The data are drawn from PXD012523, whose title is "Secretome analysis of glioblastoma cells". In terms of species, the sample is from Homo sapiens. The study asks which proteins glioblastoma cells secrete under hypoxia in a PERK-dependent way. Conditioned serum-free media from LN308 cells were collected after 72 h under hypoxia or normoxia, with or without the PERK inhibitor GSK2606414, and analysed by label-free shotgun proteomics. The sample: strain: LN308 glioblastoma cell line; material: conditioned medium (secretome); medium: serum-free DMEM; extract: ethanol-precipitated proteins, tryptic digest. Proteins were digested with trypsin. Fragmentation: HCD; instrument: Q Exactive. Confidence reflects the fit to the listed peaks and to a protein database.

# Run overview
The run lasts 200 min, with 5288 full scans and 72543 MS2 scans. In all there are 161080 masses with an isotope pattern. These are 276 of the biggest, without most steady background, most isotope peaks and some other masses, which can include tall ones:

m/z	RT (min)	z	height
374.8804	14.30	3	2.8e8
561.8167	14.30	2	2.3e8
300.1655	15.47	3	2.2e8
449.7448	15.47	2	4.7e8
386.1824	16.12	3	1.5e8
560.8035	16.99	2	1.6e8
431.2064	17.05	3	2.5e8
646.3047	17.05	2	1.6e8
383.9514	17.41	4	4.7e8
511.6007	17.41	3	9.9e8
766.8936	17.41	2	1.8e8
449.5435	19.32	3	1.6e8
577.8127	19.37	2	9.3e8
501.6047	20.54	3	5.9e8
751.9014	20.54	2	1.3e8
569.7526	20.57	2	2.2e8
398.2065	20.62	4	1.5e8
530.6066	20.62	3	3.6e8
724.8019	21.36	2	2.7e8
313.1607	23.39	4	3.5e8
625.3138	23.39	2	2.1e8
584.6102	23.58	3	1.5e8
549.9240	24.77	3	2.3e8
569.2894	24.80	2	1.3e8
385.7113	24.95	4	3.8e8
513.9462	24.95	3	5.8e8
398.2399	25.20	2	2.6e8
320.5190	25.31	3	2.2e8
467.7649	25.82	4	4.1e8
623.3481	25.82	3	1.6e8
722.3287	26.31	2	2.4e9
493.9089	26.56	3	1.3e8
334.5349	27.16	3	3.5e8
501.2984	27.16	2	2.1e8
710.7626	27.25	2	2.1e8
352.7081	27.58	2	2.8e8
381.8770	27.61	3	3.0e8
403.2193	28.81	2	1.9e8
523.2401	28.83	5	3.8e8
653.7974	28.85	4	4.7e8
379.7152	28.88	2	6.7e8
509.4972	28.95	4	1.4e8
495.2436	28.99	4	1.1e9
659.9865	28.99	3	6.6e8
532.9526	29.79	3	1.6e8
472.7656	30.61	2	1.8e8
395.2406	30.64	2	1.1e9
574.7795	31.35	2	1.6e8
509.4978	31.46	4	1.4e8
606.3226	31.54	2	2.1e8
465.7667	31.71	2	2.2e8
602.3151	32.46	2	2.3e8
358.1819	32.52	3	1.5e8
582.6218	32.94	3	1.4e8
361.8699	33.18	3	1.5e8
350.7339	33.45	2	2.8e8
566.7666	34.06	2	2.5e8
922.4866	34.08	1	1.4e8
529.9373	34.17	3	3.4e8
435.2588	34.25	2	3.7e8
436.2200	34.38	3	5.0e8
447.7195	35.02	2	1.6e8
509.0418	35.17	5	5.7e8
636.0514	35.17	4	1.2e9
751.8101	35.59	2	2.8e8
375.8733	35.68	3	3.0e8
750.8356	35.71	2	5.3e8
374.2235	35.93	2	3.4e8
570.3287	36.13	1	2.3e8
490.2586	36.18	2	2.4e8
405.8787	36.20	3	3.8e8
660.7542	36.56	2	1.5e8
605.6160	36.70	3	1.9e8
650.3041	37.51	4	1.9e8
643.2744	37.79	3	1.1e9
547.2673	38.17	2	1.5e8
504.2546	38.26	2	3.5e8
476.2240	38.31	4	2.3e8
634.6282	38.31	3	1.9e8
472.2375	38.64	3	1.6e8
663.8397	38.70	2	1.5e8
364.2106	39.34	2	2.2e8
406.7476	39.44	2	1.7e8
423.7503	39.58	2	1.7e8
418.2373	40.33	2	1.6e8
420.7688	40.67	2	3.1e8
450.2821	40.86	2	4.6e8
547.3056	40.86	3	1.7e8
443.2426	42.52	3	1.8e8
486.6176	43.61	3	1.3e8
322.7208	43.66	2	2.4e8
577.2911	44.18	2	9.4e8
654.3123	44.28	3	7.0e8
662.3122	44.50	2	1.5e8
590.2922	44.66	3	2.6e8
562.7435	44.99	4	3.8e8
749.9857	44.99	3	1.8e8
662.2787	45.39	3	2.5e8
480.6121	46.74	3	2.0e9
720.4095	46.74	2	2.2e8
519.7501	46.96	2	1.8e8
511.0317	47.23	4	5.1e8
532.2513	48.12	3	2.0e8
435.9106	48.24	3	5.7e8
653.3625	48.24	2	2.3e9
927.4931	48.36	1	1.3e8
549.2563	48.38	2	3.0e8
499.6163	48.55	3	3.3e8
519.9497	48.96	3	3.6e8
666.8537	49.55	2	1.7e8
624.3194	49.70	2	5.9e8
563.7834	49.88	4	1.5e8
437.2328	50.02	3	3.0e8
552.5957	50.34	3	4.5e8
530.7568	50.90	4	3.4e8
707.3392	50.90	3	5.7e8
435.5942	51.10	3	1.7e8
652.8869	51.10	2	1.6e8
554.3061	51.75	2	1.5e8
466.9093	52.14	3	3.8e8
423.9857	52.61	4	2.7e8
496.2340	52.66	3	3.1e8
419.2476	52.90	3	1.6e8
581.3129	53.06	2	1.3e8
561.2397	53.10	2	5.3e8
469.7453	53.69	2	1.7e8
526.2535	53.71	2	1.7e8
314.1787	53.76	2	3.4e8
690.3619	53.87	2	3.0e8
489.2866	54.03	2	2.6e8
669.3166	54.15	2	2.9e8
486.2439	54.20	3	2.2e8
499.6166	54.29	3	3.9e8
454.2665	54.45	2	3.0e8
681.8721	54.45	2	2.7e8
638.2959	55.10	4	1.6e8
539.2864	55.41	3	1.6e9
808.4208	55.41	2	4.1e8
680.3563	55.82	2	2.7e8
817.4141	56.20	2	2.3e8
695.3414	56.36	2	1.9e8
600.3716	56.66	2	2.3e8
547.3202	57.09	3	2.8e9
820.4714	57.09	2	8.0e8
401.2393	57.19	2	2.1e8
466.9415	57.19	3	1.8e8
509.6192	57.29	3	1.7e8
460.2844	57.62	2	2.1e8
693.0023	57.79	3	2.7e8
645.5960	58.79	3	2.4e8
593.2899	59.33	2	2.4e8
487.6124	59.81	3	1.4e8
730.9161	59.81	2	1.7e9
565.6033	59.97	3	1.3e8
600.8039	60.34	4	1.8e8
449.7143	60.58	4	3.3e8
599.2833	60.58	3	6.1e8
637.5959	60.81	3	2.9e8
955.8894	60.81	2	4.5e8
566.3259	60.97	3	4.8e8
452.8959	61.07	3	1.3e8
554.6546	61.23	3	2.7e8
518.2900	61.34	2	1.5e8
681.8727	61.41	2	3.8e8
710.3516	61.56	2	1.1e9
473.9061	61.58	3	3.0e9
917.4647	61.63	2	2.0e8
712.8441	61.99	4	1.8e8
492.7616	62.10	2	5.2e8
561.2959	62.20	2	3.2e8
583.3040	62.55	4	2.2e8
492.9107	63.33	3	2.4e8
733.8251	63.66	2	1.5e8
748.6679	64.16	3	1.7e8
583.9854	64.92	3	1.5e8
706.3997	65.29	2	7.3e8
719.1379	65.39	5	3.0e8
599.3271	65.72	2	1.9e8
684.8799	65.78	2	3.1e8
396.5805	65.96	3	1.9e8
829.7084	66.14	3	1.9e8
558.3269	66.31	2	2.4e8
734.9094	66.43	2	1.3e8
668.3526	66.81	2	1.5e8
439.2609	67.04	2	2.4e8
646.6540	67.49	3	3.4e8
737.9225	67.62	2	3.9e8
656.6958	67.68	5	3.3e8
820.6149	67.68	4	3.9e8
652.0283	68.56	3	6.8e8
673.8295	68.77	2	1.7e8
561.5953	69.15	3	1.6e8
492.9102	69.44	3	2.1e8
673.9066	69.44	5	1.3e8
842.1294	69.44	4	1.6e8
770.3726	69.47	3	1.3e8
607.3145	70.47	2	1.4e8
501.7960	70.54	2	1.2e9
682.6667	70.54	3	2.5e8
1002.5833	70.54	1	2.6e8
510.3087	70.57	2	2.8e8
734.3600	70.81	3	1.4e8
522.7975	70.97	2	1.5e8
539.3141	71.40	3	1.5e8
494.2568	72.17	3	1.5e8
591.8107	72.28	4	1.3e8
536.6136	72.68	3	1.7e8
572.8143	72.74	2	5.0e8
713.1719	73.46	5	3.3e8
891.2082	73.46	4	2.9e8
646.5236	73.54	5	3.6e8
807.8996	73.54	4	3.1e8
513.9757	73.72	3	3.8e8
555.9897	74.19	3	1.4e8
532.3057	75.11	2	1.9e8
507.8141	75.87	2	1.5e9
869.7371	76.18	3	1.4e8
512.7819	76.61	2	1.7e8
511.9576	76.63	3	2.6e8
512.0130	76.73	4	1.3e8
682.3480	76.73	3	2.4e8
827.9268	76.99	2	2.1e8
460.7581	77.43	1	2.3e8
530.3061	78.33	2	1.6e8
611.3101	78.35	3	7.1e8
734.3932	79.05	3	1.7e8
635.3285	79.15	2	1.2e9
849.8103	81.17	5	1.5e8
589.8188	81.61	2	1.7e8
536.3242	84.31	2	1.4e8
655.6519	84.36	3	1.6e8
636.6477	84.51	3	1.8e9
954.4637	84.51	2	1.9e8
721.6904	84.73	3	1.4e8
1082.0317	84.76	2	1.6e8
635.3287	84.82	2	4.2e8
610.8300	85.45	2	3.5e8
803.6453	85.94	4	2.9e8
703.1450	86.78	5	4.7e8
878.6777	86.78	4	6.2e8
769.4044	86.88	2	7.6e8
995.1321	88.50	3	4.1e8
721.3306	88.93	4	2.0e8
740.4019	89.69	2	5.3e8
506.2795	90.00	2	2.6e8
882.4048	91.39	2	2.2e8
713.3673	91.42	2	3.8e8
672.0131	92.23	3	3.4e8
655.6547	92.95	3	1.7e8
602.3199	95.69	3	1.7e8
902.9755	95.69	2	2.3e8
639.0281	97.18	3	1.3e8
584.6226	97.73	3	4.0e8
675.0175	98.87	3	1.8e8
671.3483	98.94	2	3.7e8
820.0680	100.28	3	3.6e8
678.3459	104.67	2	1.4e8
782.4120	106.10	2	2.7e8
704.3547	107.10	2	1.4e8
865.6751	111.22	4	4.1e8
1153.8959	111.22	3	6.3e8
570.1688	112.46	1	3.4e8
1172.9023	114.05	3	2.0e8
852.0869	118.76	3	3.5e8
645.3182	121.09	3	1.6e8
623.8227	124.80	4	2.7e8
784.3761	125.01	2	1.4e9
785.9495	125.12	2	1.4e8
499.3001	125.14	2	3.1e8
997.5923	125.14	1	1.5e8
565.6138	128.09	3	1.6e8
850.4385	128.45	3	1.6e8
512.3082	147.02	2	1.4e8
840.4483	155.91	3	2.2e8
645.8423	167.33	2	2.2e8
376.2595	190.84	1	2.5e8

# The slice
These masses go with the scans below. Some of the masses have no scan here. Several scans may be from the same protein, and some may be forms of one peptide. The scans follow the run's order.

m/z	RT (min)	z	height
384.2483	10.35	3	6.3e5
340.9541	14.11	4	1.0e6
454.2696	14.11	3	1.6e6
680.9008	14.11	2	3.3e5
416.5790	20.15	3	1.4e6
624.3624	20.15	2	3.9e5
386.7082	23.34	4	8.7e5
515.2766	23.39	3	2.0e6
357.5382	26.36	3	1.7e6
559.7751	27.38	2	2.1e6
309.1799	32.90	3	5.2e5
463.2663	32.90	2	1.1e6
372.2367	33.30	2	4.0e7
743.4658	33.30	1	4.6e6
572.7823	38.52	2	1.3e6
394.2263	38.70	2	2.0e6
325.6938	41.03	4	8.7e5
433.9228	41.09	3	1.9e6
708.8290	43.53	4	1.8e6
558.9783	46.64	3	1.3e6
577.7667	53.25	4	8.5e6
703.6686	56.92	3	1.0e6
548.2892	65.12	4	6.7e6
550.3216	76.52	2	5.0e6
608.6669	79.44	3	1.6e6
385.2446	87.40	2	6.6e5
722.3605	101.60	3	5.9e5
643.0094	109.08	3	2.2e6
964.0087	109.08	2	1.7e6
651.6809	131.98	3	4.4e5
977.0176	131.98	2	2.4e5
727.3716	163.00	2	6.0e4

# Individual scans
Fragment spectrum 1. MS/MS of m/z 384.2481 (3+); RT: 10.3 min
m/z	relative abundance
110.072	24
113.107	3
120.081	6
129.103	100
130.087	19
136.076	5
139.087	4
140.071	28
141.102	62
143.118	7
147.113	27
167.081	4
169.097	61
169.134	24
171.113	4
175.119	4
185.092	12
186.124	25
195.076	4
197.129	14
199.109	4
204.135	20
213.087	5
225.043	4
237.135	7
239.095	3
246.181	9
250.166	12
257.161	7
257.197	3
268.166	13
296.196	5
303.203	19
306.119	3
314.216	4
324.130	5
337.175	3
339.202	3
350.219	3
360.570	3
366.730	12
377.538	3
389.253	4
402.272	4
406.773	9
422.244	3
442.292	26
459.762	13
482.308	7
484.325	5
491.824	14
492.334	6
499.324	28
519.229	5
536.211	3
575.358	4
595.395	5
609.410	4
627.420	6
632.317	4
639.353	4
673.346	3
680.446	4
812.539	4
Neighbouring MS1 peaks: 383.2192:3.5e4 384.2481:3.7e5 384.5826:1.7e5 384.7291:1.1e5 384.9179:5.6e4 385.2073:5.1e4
ID: [Delta:H(2)C(2)]-AAVAGKKPVVGK, 85%; something unlisted, 15%
Peak identities:
y1-H2O+ 129.103
a2+ 141.102
b2+ 169.097
y5+ 499.324
y1+ 147.113
y9++ 442.292
y2-H2O+ 186.124
int. PV-CO 169.134
y2+ 204.135
y3+ 303.203
y1-NH3+ 130.087
int. PV 197.129
y10++ 491.824
b3+ 268.166
y5++ 250.166
y8++ 406.773
int. AV-CO 143.118
int. AGK 257.161
y6+ 627.420
int. PVV 296.196
y8+ 812.539
int. AV 171.113
y4+ 402.272
y6++ 314.216
b4+ 339.202
int. KK 257.197

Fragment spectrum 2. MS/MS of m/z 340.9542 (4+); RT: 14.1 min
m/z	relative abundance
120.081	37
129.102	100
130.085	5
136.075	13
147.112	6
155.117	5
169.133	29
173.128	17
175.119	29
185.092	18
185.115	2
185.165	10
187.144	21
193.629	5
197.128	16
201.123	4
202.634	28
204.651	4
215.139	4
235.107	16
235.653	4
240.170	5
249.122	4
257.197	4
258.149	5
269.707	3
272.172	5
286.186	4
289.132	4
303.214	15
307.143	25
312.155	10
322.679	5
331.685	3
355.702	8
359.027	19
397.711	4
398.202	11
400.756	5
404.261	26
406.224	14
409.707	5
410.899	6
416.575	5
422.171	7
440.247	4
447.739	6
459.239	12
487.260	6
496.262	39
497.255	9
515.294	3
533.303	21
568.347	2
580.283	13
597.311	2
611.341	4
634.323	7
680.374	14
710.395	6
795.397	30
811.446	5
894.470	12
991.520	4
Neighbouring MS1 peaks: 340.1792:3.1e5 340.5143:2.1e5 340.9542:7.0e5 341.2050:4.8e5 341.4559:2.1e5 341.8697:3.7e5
ID: LKKPVDFETKR, 99%
Peak identities:
y8++ 496.262
imm(F) 120.081
y6+ 795.397
y1+ 175.119
y3++ 202.634
y3+ 404.261
y4+ 533.303
y2+ 303.214
y5+ 680.374
y7+ 894.470
y6++ 398.202
int. PVD 312.155
y8-H2O++ 487.260
y7++ 447.739
y10+++ 416.575
y4-H2O++ 258.149
y3-H2O++ 193.629
y2-NH3+ 286.186
y8+ 991.520
int. KPVD 440.247
y4-H2O+ 515.294
y5-H2O++ 331.685

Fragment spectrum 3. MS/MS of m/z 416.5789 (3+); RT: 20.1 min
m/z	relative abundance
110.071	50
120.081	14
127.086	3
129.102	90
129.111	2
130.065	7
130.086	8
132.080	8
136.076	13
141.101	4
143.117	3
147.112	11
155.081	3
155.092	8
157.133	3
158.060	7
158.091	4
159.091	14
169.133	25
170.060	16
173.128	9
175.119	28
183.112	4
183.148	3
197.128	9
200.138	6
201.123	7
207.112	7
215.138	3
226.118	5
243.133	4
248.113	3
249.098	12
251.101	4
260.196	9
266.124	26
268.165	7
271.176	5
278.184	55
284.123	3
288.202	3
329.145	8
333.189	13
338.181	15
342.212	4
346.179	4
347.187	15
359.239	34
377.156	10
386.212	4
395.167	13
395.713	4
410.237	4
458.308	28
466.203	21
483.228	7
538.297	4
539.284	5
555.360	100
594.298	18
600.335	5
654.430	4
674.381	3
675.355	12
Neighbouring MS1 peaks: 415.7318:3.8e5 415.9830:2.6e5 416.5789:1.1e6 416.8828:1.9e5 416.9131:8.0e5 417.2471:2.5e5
ID: HQEAKVPVAIR, 99%
Peak identities:
y5+ 555.360
y5++ 278.184
imm(H) 110.071
y3+ 359.239
y1+ 175.119
y4+ 458.308
b2+ 266.124
int. VP-CO 169.133
b4+ 466.203
b5+ 594.298
b6++ 347.187
b6-H2O++ 338.181
b3+ 395.167
b2-NH3+ 249.098
b6-H2O+ 675.355
b3-H2O+ 377.156
int. VP 197.128
int. QEA 329.145
int. PVA 268.165
int. AK 200.138
y2-NH3+ 271.176
y6+ 654.430
y1-NH3+ 158.091
y3-NH3+ 342.212
b7++ 395.713
b2-H2O+ 248.113
y2+ 288.202

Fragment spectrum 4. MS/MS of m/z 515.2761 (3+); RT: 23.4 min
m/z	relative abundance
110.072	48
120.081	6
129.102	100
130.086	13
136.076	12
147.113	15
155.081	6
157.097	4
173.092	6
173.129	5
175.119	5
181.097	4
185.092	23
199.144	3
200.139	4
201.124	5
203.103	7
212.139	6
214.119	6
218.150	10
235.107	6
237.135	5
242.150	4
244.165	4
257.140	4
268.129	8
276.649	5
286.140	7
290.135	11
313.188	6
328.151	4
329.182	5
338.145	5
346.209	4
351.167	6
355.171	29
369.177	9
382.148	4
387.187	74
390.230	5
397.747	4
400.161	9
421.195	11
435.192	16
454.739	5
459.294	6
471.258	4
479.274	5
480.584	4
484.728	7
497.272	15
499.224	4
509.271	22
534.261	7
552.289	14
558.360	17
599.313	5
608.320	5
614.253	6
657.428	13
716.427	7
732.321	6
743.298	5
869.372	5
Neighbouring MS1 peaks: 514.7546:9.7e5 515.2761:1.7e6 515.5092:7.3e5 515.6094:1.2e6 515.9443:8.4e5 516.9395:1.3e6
ID: EAKEEYHVVIQAK, 99%
Peak identities:
y1-H2O+ 129.102
int. KEE 387.187
imm(H) 110.072
prec-H2O+++ 509.271
y5+ 558.360
b7-H2O++ 435.192
y1+ 147.113
y6+ 657.428
y1-NH3+ 130.086
imm(Y) 136.076
y2+ 218.150
int. KEE-H2O 369.177
b8-H2O++ 484.728
b9-H2O++ 534.261
a2+ 173.092
y4+ 459.294
b6-H2O+ 732.321
int. IQA 313.188
y2-NH3+ 201.124
b7-H2O+ 869.372
y10++ 608.320
b3+ 329.182
y10-H2O++ 599.313
y8++ 479.274
y3+ 346.209
y2-H2O+ 200.139
y7++ 397.747

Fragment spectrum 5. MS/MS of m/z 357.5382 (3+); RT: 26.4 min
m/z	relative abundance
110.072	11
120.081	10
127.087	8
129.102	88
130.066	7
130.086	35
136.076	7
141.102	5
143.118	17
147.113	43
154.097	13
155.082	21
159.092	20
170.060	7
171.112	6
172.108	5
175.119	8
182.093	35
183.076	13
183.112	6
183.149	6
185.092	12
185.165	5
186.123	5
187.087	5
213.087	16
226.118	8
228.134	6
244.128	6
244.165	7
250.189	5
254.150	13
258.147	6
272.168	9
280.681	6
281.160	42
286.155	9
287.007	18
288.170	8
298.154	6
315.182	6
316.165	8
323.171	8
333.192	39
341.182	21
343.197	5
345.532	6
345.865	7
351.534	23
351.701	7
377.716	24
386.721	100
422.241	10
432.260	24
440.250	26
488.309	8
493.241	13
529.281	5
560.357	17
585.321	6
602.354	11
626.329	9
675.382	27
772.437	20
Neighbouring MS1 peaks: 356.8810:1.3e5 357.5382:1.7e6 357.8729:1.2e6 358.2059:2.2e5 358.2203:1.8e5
ID: QAVPDKVWK, 99%
Peak identities:
y6++ 386.721
y1-H2O+ 129.102
y1+ 147.113
b3-H2O+ 281.160
y2+ 333.192
b2-H2O+ 182.093
y1-NH3+ 130.086
y5+ 675.382
int. VPDK 440.250
y3+ 432.260
y6-H2O++ 377.716
prec-H2O+++ 351.534
int. PDK 341.182
y6+ 772.437
imm(W) 159.092
y4+ 560.357
int. AV-CO 143.118
int. PD 213.087
b2-NH3+ 183.076
b5-H2O+ 493.241
int. PD-CO 185.092
y4-NH3++ 272.168
int. VW 286.155
int. PDKVW 626.329
y2-NH3+ 316.165
int. DK 244.128
int. AV 171.112
y4++ 280.681
y2-H2O+ 315.182
int. DKVW 529.281
int. DKV 343.197
a2+ 172.108

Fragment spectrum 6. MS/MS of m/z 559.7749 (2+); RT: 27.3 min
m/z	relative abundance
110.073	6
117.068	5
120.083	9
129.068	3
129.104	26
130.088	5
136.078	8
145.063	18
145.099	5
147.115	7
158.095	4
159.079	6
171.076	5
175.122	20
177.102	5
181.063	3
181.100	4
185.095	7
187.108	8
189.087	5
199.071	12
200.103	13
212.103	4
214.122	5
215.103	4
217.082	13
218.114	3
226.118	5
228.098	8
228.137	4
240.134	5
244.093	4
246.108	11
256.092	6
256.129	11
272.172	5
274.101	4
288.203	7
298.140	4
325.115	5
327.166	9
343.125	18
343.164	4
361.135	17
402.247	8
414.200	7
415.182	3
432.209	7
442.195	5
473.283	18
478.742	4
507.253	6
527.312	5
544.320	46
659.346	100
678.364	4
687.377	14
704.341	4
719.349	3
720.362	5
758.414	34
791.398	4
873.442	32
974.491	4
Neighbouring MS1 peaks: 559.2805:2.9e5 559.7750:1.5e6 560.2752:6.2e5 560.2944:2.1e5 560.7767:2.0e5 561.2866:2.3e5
ID: SGTDVDAANLR, 99%
Peak identities:
y6+ 659.346
y5+ 544.320
y7+ 758.414
y8+ 873.442
y1+ 175.122
b2+ 145.063
b4-H2O+ 343.125
y4+ 473.283
b4+ 361.135
int. TD 217.082
int. TD-H2O 199.071
b3+ 246.108
y3+ 402.247
int. DV-CO 187.108
b3-H2O+ 228.098
y2+ 288.203
int. GTD-H2O 256.092
y10-H2O++ 507.253
int. TD-CO 189.087
b5-H2O+ 442.195
a2+ 117.068
y9-H2O++ 478.742
y9+ 974.491
int. DV 215.103
y1-NH3+ 158.095
int. GTD 274.101
a3+ 218.114

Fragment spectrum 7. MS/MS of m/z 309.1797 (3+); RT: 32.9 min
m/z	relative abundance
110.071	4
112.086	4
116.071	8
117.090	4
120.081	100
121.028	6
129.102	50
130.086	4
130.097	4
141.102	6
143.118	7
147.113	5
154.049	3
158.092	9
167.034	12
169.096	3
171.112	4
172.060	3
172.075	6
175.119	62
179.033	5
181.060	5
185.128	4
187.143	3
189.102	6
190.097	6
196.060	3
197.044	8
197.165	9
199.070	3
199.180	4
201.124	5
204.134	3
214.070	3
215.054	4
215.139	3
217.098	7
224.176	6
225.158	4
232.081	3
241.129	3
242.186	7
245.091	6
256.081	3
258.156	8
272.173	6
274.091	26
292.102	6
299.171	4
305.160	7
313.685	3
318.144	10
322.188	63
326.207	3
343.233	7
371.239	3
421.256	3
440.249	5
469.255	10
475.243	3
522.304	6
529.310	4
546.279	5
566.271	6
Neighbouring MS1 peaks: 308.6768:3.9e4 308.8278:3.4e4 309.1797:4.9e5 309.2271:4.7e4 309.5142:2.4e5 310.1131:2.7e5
ID: KITNFFR, 99%
Peak identities:
imm(F) 120.081
y2+ 322.188
y1+ 175.119
y3+ 469.255
y1-NH3+ 158.092
b2+ 242.186
b3+ 343.233
y2-NH3+ 305.160
y4-NH3+ 566.271
b2-H2O+ 224.176
b4-NH3+ 440.249
b2-NH3+ 225.158
imm(R-NH3) 112.086
int. IT-CO 187.143
b3-NH3+ 326.207
int. IT 215.139

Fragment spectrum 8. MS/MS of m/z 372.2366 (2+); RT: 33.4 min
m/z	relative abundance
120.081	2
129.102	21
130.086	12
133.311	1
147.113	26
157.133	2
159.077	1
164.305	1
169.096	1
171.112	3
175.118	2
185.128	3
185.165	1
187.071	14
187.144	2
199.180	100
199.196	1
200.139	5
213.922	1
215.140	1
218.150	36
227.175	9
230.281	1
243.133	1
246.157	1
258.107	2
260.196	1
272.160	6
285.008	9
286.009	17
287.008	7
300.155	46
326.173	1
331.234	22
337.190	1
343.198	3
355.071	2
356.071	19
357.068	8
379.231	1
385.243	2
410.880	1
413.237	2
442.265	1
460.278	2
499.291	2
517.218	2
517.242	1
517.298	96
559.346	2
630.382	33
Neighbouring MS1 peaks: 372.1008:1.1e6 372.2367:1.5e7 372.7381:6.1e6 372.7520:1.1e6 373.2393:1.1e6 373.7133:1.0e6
ID: LIGELAK, 99%
Peak identities:
a2+ 199.180
y5+ 517.298
int. IGE 300.155
y2+ 218.150
y6+ 630.382
y1+ 147.113
y3+ 331.234
y1-H2O+ 129.102
int. GE 187.071
y1-NH3+ 130.086
b2+ 227.175
y2-H2O+ 200.139
int. LA 185.128
int. IG 171.112
int. LA-CO 157.133
y4+ 460.278
b4+ 413.237
y5-H2O+ 499.291
a4+ 385.243
int. EL 243.133
y4-H2O+ 442.265
int. EL-CO 215.140
int. GE-CO 159.077

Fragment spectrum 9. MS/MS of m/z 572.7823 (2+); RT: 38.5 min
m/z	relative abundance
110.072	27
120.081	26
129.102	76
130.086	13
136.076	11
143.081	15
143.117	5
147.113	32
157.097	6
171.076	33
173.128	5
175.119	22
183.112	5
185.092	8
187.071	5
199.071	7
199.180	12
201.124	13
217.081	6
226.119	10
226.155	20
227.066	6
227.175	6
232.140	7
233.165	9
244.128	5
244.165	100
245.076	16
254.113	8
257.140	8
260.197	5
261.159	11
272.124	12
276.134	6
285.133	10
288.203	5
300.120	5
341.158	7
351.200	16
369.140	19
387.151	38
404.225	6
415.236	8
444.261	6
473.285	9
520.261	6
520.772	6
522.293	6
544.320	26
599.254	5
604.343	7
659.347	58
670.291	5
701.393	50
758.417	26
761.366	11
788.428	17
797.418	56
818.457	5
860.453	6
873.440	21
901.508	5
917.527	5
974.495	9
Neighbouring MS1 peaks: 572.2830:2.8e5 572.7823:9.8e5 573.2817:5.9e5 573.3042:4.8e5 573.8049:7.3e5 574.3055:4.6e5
Against scan 6, this peptide measures about 26.01 Da heavier. The peaks in common include that scan's y1+, y2+, y4+, y5+, y6+, y7+, y8+ and y9+. Moved by the same mass: that scan's b2+ to 171.076, b3+ to 272.124, b4+ to 387.151.
ID: [Delta:H(2)C(2)]-SGTDVDAANLR, 85%; something unlisted, 15%
Peak identities:
y6+ 659.347
b4+ 387.151
b2+ 171.076
y5+ 544.320
y7+ 758.417
y1+ 175.119
y8+ 873.440
b4-H2O+ 369.140
a2+ 143.081
b3+ 272.124
y4+ 473.285
y9+ 974.495
b3-H2O+ 254.113
a3+ 244.128
y2+ 288.203

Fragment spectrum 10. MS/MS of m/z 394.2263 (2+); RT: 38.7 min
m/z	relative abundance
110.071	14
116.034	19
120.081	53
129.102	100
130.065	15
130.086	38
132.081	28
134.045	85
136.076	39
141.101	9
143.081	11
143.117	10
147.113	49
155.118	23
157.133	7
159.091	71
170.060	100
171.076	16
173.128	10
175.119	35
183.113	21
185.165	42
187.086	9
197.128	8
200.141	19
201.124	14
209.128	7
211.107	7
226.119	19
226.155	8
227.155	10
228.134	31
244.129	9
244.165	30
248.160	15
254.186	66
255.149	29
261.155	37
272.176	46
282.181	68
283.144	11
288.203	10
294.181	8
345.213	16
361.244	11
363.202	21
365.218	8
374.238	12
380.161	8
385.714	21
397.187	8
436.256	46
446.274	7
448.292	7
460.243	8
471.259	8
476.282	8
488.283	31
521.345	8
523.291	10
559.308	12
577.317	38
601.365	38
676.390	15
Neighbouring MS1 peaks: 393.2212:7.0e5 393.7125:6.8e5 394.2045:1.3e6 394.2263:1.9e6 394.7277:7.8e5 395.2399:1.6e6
ID: unknown

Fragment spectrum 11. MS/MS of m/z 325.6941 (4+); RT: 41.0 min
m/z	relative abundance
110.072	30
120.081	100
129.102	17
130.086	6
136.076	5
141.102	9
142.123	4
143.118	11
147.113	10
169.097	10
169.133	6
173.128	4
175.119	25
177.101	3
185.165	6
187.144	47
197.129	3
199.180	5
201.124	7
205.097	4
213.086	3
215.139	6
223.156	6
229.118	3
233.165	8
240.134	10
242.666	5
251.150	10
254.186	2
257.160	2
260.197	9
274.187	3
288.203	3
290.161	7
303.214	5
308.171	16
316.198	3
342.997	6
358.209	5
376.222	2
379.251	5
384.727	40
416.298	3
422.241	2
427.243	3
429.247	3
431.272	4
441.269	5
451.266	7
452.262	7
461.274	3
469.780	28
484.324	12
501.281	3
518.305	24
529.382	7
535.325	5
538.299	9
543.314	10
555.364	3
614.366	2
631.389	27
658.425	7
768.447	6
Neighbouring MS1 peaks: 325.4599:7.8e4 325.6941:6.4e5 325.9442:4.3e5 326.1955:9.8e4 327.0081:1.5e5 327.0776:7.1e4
ID: TLFGLHLSQKR, 99%
Peak identities:
imm(F) 120.081
a2+ 187.144
y6++ 384.727
imm(H) 110.072
y8++ 469.780
y5+ 631.389
y1+ 175.119
y4+ 518.305
int. GLH 308.171
int. LH 251.150
y9++ 543.314
int. LHLS 451.266
int. LS 201.124
y6+ 768.447
int. LH-CO 223.156
b2+ 215.139
y7++ 441.269
y2+ 303.214
int. LS-CO 173.128
y3+ 431.272
int. FG 205.097
b2-H2O+ 197.129
y4-NH3+ 501.281
y5++ 316.198
int. FG-CO 177.101
int. QK 257.160
y5-NH3+ 614.366

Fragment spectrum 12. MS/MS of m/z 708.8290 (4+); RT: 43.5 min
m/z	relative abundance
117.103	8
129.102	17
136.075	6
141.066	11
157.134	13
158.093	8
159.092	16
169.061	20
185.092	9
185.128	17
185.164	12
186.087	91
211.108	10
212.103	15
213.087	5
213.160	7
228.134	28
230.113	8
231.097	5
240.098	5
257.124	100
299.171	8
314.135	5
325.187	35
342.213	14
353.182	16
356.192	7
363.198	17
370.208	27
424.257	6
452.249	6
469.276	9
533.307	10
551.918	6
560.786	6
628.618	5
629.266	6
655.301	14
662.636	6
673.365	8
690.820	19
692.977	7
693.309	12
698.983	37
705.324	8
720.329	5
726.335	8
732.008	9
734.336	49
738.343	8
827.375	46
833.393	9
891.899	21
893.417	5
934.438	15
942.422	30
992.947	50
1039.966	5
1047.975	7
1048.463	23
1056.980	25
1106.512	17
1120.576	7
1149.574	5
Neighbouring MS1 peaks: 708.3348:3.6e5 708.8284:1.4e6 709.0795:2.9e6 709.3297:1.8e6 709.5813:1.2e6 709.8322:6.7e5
ID: not identified

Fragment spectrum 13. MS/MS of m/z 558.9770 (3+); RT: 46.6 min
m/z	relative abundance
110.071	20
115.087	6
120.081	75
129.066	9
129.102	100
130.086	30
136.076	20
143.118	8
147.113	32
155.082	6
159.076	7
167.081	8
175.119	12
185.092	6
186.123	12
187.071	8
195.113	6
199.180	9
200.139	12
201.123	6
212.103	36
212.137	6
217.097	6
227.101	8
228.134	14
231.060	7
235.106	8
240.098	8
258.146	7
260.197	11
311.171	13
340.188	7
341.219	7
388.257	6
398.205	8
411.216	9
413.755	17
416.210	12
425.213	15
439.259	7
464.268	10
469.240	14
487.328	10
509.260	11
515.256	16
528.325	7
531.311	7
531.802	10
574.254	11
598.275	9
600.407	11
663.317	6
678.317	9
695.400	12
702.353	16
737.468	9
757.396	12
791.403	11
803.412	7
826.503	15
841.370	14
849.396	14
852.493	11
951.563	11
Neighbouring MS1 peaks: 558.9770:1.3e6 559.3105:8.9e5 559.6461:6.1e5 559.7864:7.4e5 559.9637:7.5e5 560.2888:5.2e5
ID: SRGDGTKFPELVIQK, 99%
Peak identities:
y1-H2O+ 129.102
imm(F) 120.081
y1+ 147.113
y1-NH3+ 130.086
y7++ 413.755
b7+ 702.353
y7+ 826.503
b8++ 425.213
b8-H2O++ 416.210
y5+ 600.407
b6+ 574.254
y4+ 487.328
int. VIQ 341.219
y2-NH3+ 258.146
int. PEL 340.188
y3+ 388.257

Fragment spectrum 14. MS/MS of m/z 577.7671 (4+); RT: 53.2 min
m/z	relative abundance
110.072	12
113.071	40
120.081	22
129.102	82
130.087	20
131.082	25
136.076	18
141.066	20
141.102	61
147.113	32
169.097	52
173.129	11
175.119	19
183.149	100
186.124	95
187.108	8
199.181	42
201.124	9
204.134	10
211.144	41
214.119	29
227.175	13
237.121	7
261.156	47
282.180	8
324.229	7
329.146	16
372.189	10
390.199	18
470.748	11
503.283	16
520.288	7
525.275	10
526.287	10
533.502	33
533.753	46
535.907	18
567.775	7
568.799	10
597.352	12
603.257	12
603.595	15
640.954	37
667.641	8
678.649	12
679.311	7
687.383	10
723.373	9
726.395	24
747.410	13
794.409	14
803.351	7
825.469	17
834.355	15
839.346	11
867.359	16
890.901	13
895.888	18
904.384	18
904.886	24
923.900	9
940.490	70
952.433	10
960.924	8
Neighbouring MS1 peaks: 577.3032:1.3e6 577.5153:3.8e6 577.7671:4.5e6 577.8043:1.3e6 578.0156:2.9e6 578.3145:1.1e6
ID: unknown

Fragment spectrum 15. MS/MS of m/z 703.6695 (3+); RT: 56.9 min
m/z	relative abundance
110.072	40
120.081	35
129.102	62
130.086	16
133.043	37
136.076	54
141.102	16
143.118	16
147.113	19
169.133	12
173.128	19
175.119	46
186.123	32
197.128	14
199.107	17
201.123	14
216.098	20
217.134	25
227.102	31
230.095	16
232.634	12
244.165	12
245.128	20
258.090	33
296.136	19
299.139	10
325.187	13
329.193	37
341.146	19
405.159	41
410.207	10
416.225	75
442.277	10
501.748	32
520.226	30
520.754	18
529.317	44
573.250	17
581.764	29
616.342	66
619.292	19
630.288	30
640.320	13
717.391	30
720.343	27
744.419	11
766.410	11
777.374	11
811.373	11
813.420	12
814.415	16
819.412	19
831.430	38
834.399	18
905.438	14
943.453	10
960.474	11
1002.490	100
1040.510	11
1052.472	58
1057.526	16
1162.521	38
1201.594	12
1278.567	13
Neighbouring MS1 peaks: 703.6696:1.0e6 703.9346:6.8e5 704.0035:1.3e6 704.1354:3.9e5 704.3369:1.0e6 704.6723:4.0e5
ID: [Carbamidomethyl]-KLTFC[Carbamidomethyl]TEDPENTSISPGR, 35%; K[Carbamidomethyl]LTFC[Carbamidomethyl]TEDPENTSISPGR, 15%; KLTFC[Carbamidomethyl]TE[Carbamidomethyl]DPENTSISPGR, 10%; KLTFC[Carbamidomethyl]TED[Carbamidomethyl]PENTSISPGR, 5%; something unlisted, 35%
The fragments leave the site open.
Peak identities, assuming the first:
y4+ 416.225
y6+ 616.342
b8+ 1052.472
y1+ 175.119
y8+ 831.430
y3+ 329.193
imm(C(cam)) 133.043
imm(F) 120.081
b1+ 186.123
y7+ 717.391
int. PEN 341.146
y10-NH3++ 520.754
b2-H2O++ 141.102
y10+ 1057.526
b10+ 1278.567
y8-H2O+ 813.420
y9+ 960.474
y10-NH3+ 1040.510
y9-NH3+ 943.453

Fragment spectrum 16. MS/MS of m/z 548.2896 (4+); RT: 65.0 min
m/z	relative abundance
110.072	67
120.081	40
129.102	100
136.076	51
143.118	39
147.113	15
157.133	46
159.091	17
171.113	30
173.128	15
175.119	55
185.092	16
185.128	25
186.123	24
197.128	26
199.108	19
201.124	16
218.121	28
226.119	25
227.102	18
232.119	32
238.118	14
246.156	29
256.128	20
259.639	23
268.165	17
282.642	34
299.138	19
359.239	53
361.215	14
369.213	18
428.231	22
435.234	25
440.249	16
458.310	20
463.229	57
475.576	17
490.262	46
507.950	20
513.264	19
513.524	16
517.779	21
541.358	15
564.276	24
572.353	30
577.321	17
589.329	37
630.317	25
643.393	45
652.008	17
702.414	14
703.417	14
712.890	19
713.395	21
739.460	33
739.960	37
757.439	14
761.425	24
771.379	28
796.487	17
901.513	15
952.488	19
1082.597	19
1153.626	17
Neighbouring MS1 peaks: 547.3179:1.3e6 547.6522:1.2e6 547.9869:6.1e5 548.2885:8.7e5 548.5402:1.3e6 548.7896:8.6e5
ID: unknown

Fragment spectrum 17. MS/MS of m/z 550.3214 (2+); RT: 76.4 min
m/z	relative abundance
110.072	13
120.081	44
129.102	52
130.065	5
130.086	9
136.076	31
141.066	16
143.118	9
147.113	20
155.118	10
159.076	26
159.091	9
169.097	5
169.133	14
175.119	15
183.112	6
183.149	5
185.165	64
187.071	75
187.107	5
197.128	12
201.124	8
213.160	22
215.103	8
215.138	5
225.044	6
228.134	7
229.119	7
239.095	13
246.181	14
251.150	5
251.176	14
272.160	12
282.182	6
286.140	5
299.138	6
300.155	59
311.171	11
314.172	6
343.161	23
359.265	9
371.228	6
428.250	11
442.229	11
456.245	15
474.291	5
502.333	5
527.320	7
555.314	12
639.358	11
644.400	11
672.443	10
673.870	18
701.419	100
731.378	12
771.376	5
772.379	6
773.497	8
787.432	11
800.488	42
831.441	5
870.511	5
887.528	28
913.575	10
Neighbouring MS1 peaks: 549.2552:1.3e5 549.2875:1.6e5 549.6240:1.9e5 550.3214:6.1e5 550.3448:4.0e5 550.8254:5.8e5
ID: GELVGGLDIVK, 99%
Peak identities:
y7+ 701.419
b2+ 187.071
b3+ 300.155
y1-H2O+ 129.102
y8+ 800.488
a2+ 159.076
int. GGLD 343.161
y1+ 147.113
b5+ 456.245
y2+ 246.181
a3+ 272.160
y6+ 644.400
a5+ 428.250
y9+ 913.575
y1-NH3+ 130.086
y3+ 359.265
int. GGL 228.134
int. GLD 286.140
y4+ 474.291

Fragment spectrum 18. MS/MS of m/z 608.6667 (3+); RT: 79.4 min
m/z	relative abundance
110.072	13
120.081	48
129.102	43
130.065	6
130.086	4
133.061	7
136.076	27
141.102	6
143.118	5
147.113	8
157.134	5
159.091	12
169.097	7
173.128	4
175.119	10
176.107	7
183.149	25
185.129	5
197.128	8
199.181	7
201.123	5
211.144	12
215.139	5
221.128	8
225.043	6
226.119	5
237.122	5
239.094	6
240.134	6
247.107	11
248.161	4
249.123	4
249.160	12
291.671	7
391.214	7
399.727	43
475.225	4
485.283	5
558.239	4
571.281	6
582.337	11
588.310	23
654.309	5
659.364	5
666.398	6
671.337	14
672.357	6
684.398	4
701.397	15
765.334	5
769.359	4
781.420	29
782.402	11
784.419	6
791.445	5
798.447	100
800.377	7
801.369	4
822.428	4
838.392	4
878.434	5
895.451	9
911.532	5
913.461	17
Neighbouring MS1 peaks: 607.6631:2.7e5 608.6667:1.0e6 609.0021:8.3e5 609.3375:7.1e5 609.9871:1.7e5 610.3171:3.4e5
ID: ELKENGELLPILRGEN, 99%
Peak identities:
y7+ 798.447
y7++ 399.727
y7-NH3+ 781.420
int. LP-CO 183.149
y5+ 588.310
b8+ 913.461
y6+ 701.397
b6+ 671.337
int. LP 211.144
b8-H2O+ 895.451
y7-NH3++ 391.214
b7+ 800.377
y1+ 133.061
y5-NH3+ 571.281
int. PILRGE 666.398
a2+ 215.139
y8+ 911.532
b6-NH3+ 654.309
y4+ 475.225

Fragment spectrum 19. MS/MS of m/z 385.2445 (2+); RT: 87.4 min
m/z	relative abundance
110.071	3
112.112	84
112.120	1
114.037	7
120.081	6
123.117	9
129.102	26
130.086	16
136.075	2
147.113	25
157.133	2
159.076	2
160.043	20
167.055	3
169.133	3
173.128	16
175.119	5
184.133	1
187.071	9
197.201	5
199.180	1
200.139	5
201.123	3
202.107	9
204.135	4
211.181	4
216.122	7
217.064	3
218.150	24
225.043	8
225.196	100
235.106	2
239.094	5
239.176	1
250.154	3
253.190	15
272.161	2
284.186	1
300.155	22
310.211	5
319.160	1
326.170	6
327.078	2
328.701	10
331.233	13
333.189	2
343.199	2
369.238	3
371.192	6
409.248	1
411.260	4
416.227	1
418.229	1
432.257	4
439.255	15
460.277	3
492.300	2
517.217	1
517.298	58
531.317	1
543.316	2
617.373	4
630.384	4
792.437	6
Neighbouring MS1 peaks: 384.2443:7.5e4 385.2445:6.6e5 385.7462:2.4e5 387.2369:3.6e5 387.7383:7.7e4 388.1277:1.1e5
Relative to scan 8, the neutral mass is about 26.02 Da heavier. The peaks in common include scan 8's y1+, y2+, y3+, y4+, y5+ and y6+. Shifted by that mass: scan 8's b2+ to 253.190, b4+ to 439.255.
ID: [Delta:H(2)C(2)]-LIGELAK, 90%
Peak identities:
a2+ 225.196
a1+ 112.112
y5+ 517.298
y1-H2O+ 129.102
y1+ 147.113
y2+ 218.150
int. IGE 300.155
y1-NH3+ 130.086
b2+ 253.190
b4+ 439.255
y3+ 331.233
int. GE 187.071
int. GELA 371.192
y2-H2O+ 200.139
b3+ 310.211
a4+ 411.260
y6+ 630.384
y2-NH3+ 201.123
y4+ 460.277
int. GE-CO 159.076

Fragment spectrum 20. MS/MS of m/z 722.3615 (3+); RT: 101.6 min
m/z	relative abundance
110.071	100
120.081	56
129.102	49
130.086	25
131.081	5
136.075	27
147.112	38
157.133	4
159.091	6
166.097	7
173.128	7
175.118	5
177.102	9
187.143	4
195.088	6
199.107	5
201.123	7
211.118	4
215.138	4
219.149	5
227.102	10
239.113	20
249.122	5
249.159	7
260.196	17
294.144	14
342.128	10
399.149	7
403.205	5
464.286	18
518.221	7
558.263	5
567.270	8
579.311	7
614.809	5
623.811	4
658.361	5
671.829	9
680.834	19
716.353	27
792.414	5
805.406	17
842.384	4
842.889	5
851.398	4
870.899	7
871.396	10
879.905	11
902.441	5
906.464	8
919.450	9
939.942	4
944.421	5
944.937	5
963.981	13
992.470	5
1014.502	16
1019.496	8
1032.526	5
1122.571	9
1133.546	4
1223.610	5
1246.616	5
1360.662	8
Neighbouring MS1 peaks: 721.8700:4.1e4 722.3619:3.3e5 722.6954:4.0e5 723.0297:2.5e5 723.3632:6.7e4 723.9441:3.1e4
ID: HTDLDRFFTINPEDGFIK, 99%
Peak identities:
imm(H) 110.071
imm(F) 120.081
y1-H2O+ 129.102
y1+ 147.112
prec-H2O+++ 716.353
y1-NH3+ 130.086
b2+ 239.113
b11++ 680.834
y4+ 464.286
y7+ 805.406
y2+ 260.196
y17++ 1014.502
y16++ 963.981
b15++ 879.905
int. PED 342.128
int. PE 227.102
b15-NH3++ 871.396
b11-H2O++ 671.829
y8+ 919.450
b9++ 567.270
b11+ 1360.662
y15++ 906.464
b15-H2O++ 870.899
int. PEDG 399.149
y5+ 579.311
b9-H2O++ 558.263
b10+ 1246.616
y7++ 403.205
b14-H2O++ iso1 842.889
y9+ 1032.526
b10-H2O++ 614.809
int. FT 249.122
y13++ 792.414
int. PE-CO 199.107
b14++ 851.398
b10++ 623.811
int. TI-CO 187.143
a2+ 211.118
int. TI 215.138
b14-H2O++ 842.384

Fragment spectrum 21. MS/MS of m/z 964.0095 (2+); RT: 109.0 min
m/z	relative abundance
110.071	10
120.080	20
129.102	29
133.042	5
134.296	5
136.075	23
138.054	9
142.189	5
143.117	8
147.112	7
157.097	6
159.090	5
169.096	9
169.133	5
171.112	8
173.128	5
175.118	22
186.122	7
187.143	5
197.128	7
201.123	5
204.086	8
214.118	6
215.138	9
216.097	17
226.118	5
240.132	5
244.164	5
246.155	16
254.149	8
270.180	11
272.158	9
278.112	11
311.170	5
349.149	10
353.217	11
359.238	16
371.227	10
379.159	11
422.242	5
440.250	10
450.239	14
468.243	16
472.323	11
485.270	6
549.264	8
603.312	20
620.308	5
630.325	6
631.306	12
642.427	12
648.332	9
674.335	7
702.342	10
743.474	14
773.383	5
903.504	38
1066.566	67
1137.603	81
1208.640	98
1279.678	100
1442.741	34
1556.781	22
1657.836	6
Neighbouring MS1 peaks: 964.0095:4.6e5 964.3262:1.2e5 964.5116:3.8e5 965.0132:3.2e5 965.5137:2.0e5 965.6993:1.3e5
ID: VGLTNYAAAYC[Carbamidomethyl]TGLLLAR, 99%
Peak identities:
y12+ 1279.678
y11+ 1208.640
y10+ 1137.603
y9+ 1066.566
y8+ 903.504
y13+ 1442.741
a2+ 129.102
imm(Y) 136.075
y1+ 175.118
y14+ 1556.781
int. TN 216.097
b5-NH3+ 468.243
y3+ 359.238
y2+ 246.155
y7+ 743.474
b6-NH3+ 631.306
y6+ 642.427
y4+ 472.323
int. TNY 379.159
b4-H2O+ 353.217
int. NY 278.112
b3+ 270.180
b4+ 371.227
b7-NH3+ 702.342
int. NYA 349.149
int. LT 215.138
int. GLT 272.158
b6+ 648.332
int. GLT-H2O 254.149
int. GL 171.112
int. GL-CO 143.117
int. LT-H2O 197.128
b6-H2O+ 630.325
int. AAA 214.118
b5+ 485.270
b2+ 157.097
y15+ 1657.836
int. LT-CO 187.143
imm(C(cam)) 133.042
b8-NH3+ 773.383

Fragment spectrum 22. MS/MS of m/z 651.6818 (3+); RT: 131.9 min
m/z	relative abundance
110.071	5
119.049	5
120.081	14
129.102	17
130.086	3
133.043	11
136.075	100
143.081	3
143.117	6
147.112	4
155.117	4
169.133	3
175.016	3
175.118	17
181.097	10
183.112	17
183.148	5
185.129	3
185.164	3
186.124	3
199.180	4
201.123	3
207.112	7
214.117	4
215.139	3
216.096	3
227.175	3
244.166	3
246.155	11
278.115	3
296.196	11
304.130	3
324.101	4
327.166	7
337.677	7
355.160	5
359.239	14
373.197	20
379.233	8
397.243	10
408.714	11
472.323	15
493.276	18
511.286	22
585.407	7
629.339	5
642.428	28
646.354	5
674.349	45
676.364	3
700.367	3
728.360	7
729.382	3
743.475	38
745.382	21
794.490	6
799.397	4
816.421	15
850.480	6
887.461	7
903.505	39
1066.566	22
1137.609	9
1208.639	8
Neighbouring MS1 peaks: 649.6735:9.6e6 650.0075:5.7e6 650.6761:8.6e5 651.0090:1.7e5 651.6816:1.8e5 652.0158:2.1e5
Compared with scan 21, this peptide measures about 26.02 Da heavier. The peaks in common include that scan's y3+, y4+, y6+, y7+, y8+, y9+, y10+ and y11+. Shifted by that mass: that scan's b2+ to 183.112, b3+ to 296.196, b4+ to 397.243, b5+ to 511.286, b6+ to 674.349.
ID: [Delta:H(2)C(2)]-VGLTNYAAAYC[Carbamidomethyl]TGLLLAR, 85%; something unlisted, 15%
Peak identities:
imm(Y) 136.075
b6+ 674.349
y8+ 903.505
y7+ 743.475
y6+ 642.428
y9+ 1066.566
b5+ 511.286
b7+ 745.382
b5-H2O+ 493.276
b2+ 183.112
y1+ 175.118
b8+ 816.421
y4+ 472.323
y3+ 359.239
imm(C(cam)) 133.043
b3+ 296.196
y2+ 246.155
b4+ 397.243
y10+ 1137.609
y11+ 1208.639
b4-H2O+ 379.233
b9+ 887.461
y5+ 585.407
b7-NH3+ 728.360
a6+ 646.354
int. AAA 214.117
int. LL-CO 199.180
b8-NH3+ 799.397
a2+ 155.117
int. YC[Carbamidomethyl] 324.101
int. TN 216.096
int. LT 215.139
int. LL 227.175
int. LA 185.129
int. NY 278.115
int. AA 143.081

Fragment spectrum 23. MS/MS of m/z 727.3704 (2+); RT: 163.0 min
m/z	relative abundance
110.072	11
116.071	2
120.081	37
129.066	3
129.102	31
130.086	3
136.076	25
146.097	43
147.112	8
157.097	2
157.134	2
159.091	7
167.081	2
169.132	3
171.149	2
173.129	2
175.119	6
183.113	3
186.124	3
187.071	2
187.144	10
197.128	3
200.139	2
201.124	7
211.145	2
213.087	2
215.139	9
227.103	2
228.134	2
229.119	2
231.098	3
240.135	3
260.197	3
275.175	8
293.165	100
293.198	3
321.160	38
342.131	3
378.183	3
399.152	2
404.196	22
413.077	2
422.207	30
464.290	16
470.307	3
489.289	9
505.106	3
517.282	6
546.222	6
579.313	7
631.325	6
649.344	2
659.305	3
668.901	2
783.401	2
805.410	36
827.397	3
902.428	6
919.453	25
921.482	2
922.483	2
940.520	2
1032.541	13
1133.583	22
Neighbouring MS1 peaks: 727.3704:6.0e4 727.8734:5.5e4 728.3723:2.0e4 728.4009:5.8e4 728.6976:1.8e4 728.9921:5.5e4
Against scan 20, this peptide measures about 711.34 Da lighter. Shared peaks include that scan's y1+, y2+, y4+, y5+, y7+, y8+ and y9+.
ID: [Delta:H(2)C(2)]-FFTINPEDGFIK, 80%; something unlisted, 20%
Peak identities:
a2+ 293.165
a1+ 146.097
b2+ 321.160
imm(F) 120.081
y7+ 805.410
y1-H2O+ 129.102
b3+ 422.207
y8+ 919.453
b3-H2O+ 404.196
y10+ 1133.583
y4+ 464.290
y9+ 1032.541
int. TI-CO 187.144
int. TI 215.139
y1+ 147.112
y5+ 579.313
int. PEDGF 546.222
y8-NH3+ 902.428
b4-H2O+ 517.282
b5-H2O+ 631.325
y2+ 260.197
int. TI-H2O 197.128
int. PEDGFI 659.305
y1-NH3+ 130.086
int. PED 342.131
int. IN 228.134
int. IN-CO 200.139
int. PE 227.103
b5+ 649.344
int. PEDG 399.152

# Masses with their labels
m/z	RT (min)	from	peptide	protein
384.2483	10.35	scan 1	[Delta:H(2)C(2)]-AAVAGKKPVVGK	RPL4
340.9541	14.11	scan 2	LKKPVDFETKR	CDH11
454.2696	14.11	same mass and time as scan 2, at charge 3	LKKPVDFETKR	CDH11
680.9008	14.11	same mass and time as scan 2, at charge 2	LKKPVDFETKR	CDH11
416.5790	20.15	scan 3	HQEAKVPVAIR	CDH11
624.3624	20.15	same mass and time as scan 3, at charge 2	HQEAKVPVAIR	CDH11
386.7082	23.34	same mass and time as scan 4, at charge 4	EAKEEYHVVIQAK	CDH11
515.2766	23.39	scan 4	EAKEEYHVVIQAK	CDH11
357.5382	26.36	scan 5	QAVPDKVWK	CDH13
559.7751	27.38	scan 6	SGTDVDAANLR	CASP3
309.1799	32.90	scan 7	KITNFFR	CASP3
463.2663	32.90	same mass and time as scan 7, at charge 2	KITNFFR	CASP3
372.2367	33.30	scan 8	LIGELAK	S100A13
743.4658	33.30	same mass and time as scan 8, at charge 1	LIGELAK	S100A13
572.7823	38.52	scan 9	[Delta:H(2)C(2)]-SGTDVDAANLR	CASP3
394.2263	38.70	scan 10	unlabelled	-
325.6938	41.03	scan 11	TLFGLHLSQKR	ATIC
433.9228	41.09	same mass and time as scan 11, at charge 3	TLFGLHLSQKR	ATIC
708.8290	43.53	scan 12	unlabelled	-
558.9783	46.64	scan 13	SRGDGTKFPELVIQK	PCDH17
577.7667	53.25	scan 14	unlabelled	-
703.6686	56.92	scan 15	[Carbamidomethyl]-KLTFC[Carbamidomethyl]TEDPENTSISPGR (only a guess)	LIPG, if the peptide is right
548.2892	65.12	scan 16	unlabelled	-
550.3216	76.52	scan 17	GELVGGLDIVK	GLRX3
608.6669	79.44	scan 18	ELKENGELLPILRGEN	GLRX3
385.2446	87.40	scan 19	[Delta:H(2)C(2)]-LIGELAK	S100A13
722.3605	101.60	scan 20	HTDLDRFFTINPEDGFIK	CDH11
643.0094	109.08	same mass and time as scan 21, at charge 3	VGLTNYAAAYC[Carbamidomethyl]TGLLLAR	RPL5
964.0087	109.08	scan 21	VGLTNYAAAYC[Carbamidomethyl]TGLLLAR	RPL5
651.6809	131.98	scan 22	[Delta:H(2)C(2)]-VGLTNYAAAYC[Carbamidomethyl]TGLLLAR	RPL5
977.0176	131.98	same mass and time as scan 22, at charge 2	[Delta:H(2)C(2)]-VGLTNYAAAYC[Carbamidomethyl]TGLLLAR	RPL5
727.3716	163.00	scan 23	[Delta:H(2)C(2)]-FFTINPEDGFIK (uncertain)	CDH11, if the peptide is right

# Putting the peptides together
- Scans 2, 3, 4 and 20: 4 peptides of Cadherin-11 (CDH11, P55287). These scans cover residues 227-239, 331-341, 424-441 and 467-477 of its 796 residues. Scan 23 may belong here too.
- Scans 6, 7 and 9: 2 peptides of Caspase-3 (CASP3, P42574). These scans cover residues 65-75 and 138-144 of its 277 residues.
- Scans 17 and 18: 2 peptides of Glutaredoxin-3 (GLRX3, O76003). These scans cover residues 309-335 of its 335 residues.